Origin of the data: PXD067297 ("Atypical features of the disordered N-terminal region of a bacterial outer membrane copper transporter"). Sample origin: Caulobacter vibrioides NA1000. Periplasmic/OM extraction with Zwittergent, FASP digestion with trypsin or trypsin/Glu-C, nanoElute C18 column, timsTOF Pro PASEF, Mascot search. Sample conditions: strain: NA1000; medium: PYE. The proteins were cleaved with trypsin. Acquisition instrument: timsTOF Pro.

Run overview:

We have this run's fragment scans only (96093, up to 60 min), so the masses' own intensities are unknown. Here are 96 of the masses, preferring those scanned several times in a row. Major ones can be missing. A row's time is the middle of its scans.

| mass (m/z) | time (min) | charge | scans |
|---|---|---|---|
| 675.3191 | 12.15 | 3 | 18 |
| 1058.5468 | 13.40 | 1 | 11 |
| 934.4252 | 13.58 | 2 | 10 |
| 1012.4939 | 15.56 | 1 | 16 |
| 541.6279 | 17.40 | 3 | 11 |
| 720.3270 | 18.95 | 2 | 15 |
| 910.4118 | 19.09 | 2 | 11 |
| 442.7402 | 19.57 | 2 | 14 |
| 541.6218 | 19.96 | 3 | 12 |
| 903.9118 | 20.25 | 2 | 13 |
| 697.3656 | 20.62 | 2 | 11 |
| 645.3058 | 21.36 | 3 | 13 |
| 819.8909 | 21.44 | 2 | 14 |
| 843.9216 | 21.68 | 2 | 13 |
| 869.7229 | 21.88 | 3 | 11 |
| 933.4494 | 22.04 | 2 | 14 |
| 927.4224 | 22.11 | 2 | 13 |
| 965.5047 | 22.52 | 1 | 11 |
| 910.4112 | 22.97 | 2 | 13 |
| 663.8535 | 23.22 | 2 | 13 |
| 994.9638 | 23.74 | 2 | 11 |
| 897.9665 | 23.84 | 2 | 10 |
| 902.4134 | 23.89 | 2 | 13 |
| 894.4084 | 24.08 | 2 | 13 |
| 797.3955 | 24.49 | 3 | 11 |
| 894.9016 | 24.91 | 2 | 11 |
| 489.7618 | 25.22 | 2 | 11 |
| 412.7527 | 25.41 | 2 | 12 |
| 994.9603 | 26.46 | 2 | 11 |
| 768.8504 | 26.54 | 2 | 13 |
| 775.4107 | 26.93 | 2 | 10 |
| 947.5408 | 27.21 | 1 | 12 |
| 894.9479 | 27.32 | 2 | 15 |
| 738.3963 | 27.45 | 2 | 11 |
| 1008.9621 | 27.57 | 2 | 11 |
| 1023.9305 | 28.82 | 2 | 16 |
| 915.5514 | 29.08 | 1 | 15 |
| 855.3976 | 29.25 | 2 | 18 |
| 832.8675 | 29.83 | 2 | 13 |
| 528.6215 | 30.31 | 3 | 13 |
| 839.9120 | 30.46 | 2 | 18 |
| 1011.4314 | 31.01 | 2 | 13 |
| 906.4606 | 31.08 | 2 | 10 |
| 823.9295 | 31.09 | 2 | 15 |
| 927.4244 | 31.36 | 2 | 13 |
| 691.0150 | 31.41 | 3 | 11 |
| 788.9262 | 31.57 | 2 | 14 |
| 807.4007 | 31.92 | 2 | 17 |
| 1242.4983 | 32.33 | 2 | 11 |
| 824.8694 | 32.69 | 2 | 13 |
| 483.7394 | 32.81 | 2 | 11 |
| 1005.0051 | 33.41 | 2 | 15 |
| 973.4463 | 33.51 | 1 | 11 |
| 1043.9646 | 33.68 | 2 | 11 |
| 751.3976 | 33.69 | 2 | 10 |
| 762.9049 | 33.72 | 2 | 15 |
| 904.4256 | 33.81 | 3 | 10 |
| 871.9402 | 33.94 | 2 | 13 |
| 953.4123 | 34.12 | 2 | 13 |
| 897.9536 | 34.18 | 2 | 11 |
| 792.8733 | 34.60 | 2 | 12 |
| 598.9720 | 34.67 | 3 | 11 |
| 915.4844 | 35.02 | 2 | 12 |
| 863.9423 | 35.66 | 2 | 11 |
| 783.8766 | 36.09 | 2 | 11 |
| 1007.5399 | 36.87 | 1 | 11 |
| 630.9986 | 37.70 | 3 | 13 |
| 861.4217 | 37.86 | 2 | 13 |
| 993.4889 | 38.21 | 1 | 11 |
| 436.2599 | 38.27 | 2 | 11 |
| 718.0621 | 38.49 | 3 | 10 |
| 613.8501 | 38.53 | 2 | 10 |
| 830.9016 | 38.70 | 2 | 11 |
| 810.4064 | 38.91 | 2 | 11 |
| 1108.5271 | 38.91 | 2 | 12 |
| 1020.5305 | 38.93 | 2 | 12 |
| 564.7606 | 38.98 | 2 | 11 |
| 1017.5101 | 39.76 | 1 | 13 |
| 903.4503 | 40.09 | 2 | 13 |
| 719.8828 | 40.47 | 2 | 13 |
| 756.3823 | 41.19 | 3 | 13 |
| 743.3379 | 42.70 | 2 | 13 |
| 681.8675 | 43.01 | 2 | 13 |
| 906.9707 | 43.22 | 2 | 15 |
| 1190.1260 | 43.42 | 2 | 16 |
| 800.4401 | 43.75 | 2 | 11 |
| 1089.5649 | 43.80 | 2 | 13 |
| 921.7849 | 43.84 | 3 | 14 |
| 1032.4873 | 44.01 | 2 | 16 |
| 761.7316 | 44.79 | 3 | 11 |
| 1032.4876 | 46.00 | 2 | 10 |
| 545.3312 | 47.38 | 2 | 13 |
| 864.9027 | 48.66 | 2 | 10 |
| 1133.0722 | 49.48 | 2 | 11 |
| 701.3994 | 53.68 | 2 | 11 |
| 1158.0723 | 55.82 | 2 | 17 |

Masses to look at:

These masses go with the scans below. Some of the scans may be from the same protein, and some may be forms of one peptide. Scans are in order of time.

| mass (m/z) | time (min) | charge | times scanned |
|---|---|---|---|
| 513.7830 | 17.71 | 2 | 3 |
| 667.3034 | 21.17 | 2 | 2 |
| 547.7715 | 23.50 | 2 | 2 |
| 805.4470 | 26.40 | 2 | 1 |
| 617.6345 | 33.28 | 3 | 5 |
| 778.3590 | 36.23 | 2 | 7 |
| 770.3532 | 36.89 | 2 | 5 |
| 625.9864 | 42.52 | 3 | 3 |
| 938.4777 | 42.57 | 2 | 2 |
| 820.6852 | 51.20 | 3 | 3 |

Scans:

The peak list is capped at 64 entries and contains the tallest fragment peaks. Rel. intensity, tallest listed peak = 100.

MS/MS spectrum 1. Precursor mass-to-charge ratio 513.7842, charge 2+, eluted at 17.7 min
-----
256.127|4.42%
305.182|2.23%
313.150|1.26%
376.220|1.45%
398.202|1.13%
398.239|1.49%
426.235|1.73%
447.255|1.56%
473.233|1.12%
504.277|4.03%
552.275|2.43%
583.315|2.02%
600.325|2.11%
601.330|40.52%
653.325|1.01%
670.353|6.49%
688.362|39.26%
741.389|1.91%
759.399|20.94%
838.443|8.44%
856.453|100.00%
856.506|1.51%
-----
ID: GLPASPGAATGK
Posterior probability: 0.99
Source protein: Pyruvate, phosphate dikinase (CCNA_01538, A0A0H3C7L8)
Annotation:
256.13	int PAS
305.18	y3
313.15	int ASPG
376.22	y4
398.20	int PGAAT
398.24	a5
426.24	b5
447.26	y5
504.28	y6
583.32	y7-H2O
601.33	y7
670.35	y8-H2O
688.36	y8
741.39	y9-H2O
759.40	y9
838.44	y10-H2O
856.45	y10

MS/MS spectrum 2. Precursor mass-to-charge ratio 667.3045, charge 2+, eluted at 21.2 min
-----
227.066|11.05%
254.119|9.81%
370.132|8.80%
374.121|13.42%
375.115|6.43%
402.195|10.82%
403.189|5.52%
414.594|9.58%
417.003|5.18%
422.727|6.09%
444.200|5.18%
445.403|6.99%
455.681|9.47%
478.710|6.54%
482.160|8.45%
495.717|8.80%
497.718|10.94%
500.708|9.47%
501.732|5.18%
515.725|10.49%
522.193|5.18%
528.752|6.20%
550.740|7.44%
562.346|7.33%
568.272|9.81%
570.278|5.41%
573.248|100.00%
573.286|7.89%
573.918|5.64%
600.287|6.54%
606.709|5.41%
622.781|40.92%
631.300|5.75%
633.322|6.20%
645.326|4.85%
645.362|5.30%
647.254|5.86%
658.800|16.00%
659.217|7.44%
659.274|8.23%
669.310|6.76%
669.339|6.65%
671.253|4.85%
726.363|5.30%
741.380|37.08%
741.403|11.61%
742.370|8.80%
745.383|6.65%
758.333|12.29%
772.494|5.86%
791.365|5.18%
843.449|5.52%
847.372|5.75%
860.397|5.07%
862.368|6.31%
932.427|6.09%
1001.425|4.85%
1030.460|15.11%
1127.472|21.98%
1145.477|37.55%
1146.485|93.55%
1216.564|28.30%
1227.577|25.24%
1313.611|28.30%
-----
ID: GMGRPC(cam)VSGAGDVA
Posterior probability: 0.75
Source protein: Pyruvate, phosphate dikinase (CCNA_01538, A0A0H3C7L8), if the peptide is right
Annotation:
402.20	b4
478.71	b10-NH3^2+
515.73	b11^2+
573.25	b12^2+
622.78	b13^2+
658.80	precursor-NH3^2+
659.27	b6
758.33	b7
932.43	y10
1030.46	b11
1127.47	b12-H2O
1145.48	b12

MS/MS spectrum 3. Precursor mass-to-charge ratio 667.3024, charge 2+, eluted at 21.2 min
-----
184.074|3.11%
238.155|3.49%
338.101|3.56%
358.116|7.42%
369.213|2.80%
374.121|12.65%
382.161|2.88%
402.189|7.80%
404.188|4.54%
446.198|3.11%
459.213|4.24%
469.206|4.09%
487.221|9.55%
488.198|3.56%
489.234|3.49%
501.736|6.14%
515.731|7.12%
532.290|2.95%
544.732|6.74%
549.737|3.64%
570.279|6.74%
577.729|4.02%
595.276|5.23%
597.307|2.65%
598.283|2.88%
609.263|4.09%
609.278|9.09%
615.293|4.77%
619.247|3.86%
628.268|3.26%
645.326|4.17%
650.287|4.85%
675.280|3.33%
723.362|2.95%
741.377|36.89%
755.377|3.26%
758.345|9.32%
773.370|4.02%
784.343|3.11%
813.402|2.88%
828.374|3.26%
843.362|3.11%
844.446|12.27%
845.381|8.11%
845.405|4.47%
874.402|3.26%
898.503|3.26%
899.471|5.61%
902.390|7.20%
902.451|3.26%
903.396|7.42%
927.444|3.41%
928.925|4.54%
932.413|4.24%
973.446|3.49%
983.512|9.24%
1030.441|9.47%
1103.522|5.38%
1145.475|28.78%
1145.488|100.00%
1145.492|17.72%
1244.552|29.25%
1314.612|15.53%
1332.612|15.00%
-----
ID: GMGRPC(cam)VSGAGDVA
Posterior probability: 0.99
Source protein: Pyruvate, phosphate dikinase (CCNA_01538, A0A0H3C7L8)
Annotation:
402.19	b4
487.22	b10^2+
489.23	y6
515.73	b11^2+
758.35	b7
845.38	b8
874.40	a9
902.39	b9
903.40	b9 isotope
932.41	y10
973.45	b10
1030.44	b11
1145.49	b12
1244.55	b13

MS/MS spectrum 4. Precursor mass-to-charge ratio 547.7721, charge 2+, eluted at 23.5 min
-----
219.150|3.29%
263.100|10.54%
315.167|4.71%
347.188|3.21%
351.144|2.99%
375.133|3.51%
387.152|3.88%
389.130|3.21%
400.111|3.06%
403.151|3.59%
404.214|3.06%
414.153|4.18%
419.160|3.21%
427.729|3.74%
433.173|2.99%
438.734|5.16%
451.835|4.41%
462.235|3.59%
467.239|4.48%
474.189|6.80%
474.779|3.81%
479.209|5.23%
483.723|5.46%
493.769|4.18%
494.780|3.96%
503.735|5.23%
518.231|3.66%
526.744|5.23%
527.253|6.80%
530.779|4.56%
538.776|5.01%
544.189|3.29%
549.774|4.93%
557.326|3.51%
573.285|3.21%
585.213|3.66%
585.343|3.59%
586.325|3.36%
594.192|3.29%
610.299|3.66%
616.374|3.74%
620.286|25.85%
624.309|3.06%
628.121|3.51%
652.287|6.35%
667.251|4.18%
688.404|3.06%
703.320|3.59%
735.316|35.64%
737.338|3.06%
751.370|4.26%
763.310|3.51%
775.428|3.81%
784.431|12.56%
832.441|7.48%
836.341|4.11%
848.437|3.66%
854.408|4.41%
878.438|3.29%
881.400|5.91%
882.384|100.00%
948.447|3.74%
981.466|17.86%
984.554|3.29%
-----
ID: IVFDSDAAEK
Posterior probability: 0.99
Source protein: Pyruvate, phosphate dikinase (CCNA_01538, A0A0H3C7L8) (or a close relative)
Annotation:
347.19	y3
387.15	int DAAE
389.13	int DSDA
538.78	precursor-H2O^2+
620.29	y6
735.32	y7
882.38	y8
948.45	b9
981.47	y9

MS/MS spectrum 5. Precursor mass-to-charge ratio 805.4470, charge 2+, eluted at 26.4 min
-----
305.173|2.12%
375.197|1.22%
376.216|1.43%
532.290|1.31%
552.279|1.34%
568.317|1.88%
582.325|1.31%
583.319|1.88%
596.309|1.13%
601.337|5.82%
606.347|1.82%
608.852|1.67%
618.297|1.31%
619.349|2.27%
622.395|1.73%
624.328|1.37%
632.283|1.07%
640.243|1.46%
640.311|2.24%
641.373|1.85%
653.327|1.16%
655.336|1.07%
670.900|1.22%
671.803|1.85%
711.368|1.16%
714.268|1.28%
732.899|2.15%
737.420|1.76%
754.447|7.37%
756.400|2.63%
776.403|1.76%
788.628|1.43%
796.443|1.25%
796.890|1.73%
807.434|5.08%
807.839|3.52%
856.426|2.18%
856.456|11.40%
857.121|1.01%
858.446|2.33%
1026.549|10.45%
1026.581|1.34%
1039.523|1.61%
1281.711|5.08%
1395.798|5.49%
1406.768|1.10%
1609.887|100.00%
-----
Relative to scan 1, this peptide measures about 583.33 Da heavier. Recurring here: scan 1's y4, y7 and y10.
ID: DVIAK(cam)GLPASPGAATGK
Posterior probability: 0.75
Source protein: Pyruvate, phosphate dikinase (CCNA_01538, A0A0H3C7L8), if the peptide is right
Annotation:
376.22	y4
582.33	b12^2+
583.32	y7-H2O
601.34	y7
606.35	y13^2+
624.33	b6-NH3
641.37	b6
737.42	b7-NH3
754.45	b7
796.44	precursor-H2O^2+
856.46	y10
1026.55	y12
1395.80	y15
1406.77	b15
1609.89	precursor

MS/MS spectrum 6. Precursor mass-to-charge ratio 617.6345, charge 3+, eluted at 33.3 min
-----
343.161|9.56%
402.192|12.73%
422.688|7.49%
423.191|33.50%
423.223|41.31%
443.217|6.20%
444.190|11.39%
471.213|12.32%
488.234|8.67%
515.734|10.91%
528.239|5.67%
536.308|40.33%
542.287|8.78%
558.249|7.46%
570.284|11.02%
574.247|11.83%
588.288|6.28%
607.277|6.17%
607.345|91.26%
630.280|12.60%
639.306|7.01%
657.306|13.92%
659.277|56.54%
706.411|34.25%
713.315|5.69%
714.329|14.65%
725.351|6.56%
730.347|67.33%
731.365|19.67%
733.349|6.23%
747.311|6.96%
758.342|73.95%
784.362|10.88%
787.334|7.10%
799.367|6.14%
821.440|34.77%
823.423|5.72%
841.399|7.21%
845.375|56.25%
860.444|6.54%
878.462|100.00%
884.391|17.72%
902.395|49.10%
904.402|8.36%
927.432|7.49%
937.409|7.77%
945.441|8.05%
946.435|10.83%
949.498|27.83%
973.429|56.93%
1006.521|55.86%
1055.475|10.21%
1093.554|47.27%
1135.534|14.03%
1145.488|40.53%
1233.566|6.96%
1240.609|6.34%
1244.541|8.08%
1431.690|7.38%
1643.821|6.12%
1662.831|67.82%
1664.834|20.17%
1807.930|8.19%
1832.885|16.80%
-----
Relative to scan 3, this peptide measures about 517.29 Da heavier. The peaks in common include that scan's b4, b7, b8, b9, b10, b11^2+, b12 and b13. Shifted by that mass: scan 3's y6 to 1006.52 (y10 here).
ID: GMGRPC(cam)VSGAGDVAIFEK
Posterior probability: 0.99
Source protein: Pyruvate, phosphate dikinase (CCNA_01538, A0A0H3C7L8)
Annotation:
343.16	int AGDV
402.19	b4
423.19	b8^2+
423.22	y3
444.19	int PC(cam)VS
471.21	int GRPC(cam)
515.73	b11^2+
536.31	y4
607.35	y5
659.28	b6
706.41	y6
725.35	y14^2+
730.35	a7
758.34	b7
821.44	y7
845.38	b8
860.44	y8-H2O
878.46	y8
884.39	b9-H2O
902.40	b9
945.44	a10
949.50	y9
973.43	b10
1006.52	y10
1093.55	y11
1145.49	b12
1244.54	b13
1431.69	y14-H2O
1662.83	y16

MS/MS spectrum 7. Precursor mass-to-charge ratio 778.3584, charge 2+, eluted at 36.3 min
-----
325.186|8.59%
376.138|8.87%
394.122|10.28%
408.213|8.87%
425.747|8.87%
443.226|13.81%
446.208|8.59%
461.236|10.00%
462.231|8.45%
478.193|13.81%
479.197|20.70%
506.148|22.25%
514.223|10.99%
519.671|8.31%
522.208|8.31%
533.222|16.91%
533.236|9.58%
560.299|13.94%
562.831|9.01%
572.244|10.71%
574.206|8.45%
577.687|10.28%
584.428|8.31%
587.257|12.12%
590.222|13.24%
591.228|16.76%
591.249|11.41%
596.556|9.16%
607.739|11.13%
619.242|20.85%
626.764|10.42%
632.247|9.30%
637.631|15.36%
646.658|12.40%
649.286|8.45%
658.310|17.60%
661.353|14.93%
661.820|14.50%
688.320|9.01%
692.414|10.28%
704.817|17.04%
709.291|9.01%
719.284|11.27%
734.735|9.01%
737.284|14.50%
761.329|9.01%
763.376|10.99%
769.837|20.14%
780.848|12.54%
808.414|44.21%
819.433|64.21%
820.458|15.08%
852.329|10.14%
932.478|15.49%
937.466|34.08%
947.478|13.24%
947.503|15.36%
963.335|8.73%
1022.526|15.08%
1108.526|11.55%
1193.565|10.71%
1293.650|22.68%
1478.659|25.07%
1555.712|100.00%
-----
ID: DM(ox)QDIEFTVEQGK
Posterior probability: 0.90
Source protein: Pyruvate, phosphate dikinase (CCNA_01538, A0A0H3C7L8)
Annotation:
443.23	y4-H2O
461.24	y4
506.15	b4
560.30	y5
591.25	a5
619.24	b5
661.35	y6
769.84	precursor-NH3^2+
808.41	y7
937.47	y8
1293.65	y11

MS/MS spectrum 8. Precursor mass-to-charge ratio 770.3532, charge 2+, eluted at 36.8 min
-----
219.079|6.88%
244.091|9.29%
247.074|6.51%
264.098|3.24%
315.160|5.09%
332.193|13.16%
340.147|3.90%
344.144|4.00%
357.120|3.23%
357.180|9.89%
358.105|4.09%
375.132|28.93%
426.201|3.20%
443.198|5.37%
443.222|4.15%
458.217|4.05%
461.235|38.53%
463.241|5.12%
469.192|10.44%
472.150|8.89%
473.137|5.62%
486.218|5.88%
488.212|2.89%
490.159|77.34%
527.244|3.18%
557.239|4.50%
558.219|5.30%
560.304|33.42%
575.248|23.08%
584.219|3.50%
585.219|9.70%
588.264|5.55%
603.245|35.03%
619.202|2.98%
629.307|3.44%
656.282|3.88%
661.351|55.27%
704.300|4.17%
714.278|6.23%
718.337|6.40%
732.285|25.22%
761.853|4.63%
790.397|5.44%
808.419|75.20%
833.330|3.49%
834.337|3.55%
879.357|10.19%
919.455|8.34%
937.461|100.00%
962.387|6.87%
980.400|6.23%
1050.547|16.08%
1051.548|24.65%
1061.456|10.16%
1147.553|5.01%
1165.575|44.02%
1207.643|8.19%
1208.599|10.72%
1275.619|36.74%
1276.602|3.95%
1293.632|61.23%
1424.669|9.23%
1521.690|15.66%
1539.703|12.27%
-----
Compared with scan 7, this peptide measures about 16.01 Da lighter. Recurring here: that scan's y4, y5, y6, y7, y8 and y11. Shifted by that mass: scan 7's b5 to 603.25.
ID: DMQDIEFTVEQGK
Posterior probability: 0.99
Source protein: Pyruvate, phosphate dikinase (CCNA_01538, A0A0H3C7L8)
Annotation:
219.08	a2
244.09	int QD
247.07	b2
332.19	y3
357.12	b3-H2O
357.18	int QDI
358.11	b3-NH3
375.13	b3
443.22	y4-H2O
461.24	y4
472.15	b4-H2O
473.14	b4-NH3
486.22	int QDIE
490.16	b4
560.30	y5
575.25	a5
603.25	b5
661.35	y6
714.28	b6-H2O
732.29	b6
808.42	y7
879.36	b7
919.46	y8-H2O
937.46	y8
962.39	b8-H2O
980.40	b8
1050.55	y9
1061.46	b9-H2O
1147.55	y10-H2O
1165.58	y10
1275.62	y11-H2O
1276.60	y11-NH3
1293.63	y11
1424.67	y12
1539.70	precursor

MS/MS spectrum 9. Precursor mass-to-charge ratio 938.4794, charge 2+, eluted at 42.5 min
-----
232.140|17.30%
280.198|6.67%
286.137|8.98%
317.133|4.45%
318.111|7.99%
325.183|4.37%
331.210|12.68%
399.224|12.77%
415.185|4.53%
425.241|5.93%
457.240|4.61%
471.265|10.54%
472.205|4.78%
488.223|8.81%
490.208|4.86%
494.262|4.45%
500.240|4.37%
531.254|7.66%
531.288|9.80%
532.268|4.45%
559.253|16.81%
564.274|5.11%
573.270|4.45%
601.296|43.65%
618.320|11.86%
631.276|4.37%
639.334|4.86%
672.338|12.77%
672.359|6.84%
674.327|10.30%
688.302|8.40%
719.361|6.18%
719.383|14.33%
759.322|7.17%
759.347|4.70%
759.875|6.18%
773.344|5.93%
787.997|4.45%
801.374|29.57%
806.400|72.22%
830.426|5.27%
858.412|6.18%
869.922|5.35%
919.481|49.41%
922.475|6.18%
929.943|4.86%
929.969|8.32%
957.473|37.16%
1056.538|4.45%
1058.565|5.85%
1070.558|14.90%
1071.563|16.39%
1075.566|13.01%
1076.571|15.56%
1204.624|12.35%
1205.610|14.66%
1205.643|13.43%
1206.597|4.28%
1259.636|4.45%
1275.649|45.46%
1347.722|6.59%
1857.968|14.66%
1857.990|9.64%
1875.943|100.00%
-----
ID: IAVDMAAEGVISTSEAVGR
Posterior probability: 0.99
Source protein: Pyruvate, phosphate dikinase (CCNA_01538, A0A0H3C7L8)
Annotation:
232.14	y2
318.11	int DMA
331.21	y3
399.22	b4
531.29	y5
601.30	b6
618.32	y6
672.34	b7
719.36	y7
801.37	b8
806.40	y8
858.41	b9
919.48	y9
929.97	precursor-NH3^2+
957.47	b10
1058.57	y11-NH3
1070.56	b11
1071.56	b11 isotope
1075.57	y11
1076.57	y11 isotope
1204.62	y12
1275.65	y13
1875.94	precursor

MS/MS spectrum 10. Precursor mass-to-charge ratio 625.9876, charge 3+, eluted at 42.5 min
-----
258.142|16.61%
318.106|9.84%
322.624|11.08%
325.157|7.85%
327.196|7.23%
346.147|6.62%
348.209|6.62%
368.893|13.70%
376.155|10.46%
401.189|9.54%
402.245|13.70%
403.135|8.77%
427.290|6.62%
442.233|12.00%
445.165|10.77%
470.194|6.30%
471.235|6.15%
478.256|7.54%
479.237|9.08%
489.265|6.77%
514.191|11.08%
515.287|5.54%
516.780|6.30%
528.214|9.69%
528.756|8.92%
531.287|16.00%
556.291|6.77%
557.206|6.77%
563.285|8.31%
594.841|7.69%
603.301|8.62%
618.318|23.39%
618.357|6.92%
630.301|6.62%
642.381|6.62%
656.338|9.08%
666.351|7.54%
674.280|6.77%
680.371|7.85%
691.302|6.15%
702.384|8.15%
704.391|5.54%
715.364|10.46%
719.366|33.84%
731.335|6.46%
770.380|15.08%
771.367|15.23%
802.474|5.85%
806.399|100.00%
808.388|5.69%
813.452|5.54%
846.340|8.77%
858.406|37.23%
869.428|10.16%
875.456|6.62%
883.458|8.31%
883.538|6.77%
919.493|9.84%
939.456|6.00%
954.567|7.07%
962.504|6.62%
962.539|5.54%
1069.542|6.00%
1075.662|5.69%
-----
The same neutral mass as scan 9, at another charge and at about the same time. Recurring here: that scan's b9, y5, y6, y7, y8 and y9.
ID: IAVDMAAEGVISTSEAVGR
Posterior probability: 0.90
Source protein: Pyruvate, phosphate dikinase (CCNA_01538, A0A0H3C7L8)
Annotation:
402.25	y4
531.29	y5
618.32	y6
719.37	y7
806.40	y8
858.41	b9
919.49	y9
939.46	b10-H2O

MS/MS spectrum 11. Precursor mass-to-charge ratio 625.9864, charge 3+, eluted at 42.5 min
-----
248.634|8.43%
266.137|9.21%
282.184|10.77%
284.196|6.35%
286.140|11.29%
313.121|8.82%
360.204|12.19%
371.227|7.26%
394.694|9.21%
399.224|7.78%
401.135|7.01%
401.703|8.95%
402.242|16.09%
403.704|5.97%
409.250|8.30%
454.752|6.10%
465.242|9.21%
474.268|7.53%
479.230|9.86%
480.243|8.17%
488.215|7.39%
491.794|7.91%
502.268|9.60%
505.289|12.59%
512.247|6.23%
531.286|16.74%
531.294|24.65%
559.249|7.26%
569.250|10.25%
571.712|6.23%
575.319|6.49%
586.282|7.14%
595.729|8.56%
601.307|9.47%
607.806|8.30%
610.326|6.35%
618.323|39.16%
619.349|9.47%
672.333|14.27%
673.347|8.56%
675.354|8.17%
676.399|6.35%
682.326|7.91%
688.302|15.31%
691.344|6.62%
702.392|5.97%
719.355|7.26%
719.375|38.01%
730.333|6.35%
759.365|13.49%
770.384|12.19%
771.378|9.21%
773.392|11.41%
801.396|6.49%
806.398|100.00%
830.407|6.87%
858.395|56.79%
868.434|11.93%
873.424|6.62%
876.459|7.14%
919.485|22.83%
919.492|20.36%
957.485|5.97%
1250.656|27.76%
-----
Same precursor as scan 10 and at about the same time. Shared peaks include scan 10's b9, y4, y5, y6, y7, y8 and y9.
ID: IAVDMAAEGVISTSEAVGR
Posterior probability: 0.99
Source protein: Pyruvate, phosphate dikinase (CCNA_01538, A0A0H3C7L8)
Annotation:
284.20	b3
286.14	int AVD
371.23	a4
394.69	y8-H2O^2+
399.22	b4
402.24	y4
403.70	y8^2+
512.25	b5-H2O
531.29	y5
601.31	b6
618.32	y6
672.33	b7
719.38	y7
801.40	b8
806.40	y8
830.41	a9
858.40	b9
873.42	y18-NH3^2+
919.49	y9
957.49	b10

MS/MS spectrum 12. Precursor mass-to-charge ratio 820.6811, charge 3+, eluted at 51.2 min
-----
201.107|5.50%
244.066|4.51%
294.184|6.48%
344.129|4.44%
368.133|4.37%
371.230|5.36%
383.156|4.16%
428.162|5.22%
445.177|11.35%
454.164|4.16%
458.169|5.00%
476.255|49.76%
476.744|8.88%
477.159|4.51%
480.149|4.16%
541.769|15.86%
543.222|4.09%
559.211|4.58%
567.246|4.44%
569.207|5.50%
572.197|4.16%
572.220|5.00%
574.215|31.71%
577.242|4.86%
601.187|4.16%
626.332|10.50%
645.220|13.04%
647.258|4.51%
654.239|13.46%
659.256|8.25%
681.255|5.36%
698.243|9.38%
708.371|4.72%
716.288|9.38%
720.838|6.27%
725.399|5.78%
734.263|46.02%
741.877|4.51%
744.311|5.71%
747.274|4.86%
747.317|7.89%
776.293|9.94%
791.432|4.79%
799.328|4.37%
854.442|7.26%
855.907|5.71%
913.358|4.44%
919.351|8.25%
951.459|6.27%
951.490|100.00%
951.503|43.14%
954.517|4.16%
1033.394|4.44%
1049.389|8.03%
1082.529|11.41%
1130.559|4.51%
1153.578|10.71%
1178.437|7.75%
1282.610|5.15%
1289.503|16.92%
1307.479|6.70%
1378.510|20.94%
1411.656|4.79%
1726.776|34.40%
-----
ID: EEMGDTAPSMEEAMPEVFGQFK
Posterior probability: 0.90
Source protein: Pyruvate, phosphate dikinase (CCNA_01538, A0A0H3C7L8)
Annotation:
294.18	y2
445.18	int PSME
476.26	y8^2+
541.77	y9^2+
574.22	int PSMEE
626.33	y5
645.22	b6-H2O
708.37	y6-NH3
725.40	y6
734.26	b7
854.44	y7
951.49	y8
1049.39	b10
1082.53	y9
1153.58	y10
1178.44	b11
1282.61	y11
1307.48	b12
1378.51	b13
1411.66	y12
1726.78	y15

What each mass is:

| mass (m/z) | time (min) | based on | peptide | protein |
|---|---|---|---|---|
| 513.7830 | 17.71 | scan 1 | GLPASPGAATGK | Pyruvate, phosphate dikinase (A0A0H3C7L8) |
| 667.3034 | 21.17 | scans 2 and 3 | GMGRPC(cam)VSGAGDVA | Pyruvate, phosphate dikinase (A0A0H3C7L8) |
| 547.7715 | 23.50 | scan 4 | IVFDSDAAEK | Pyruvate, phosphate dikinase (A0A0H3C7L8) (or a close relative) |
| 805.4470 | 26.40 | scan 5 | DVIAK(cam)GLPASPGAATGK (uncertain) | Pyruvate, phosphate dikinase (A0A0H3C7L8), if the peptide is right |
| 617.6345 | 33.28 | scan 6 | GMGRPC(cam)VSGAGDVAIFEK | Pyruvate, phosphate dikinase (A0A0H3C7L8) |
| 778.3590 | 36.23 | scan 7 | DM(ox)QDIEFTVEQGK | Pyruvate, phosphate dikinase (A0A0H3C7L8) |
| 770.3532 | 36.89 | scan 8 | DMQDIEFTVEQGK | Pyruvate, phosphate dikinase (A0A0H3C7L8) |
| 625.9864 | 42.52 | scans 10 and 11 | IAVDMAAEGVISTSEAVGR | Pyruvate, phosphate dikinase (A0A0H3C7L8) |
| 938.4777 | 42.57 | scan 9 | IAVDMAAEGVISTSEAVGR | Pyruvate, phosphate dikinase (A0A0H3C7L8) |
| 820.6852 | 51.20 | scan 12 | EEMGDTAPSMEEAMPEVFGQFK | Pyruvate, phosphate dikinase (A0A0H3C7L8) |

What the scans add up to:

- Scans 1, 3, 4, 6, 7, 8, 9, 10, 11 and 12: 7 peptides of Pyruvate, phosphate dikinase (CCNA_01538, A0A0H3C7L8). These scans cover residues 307-328, 340-352, 371-389, 415-436 and 482-499 of its 896 residues. 1 of the peptides could also come from a close relative. Scans 2 and 5 may belong here too.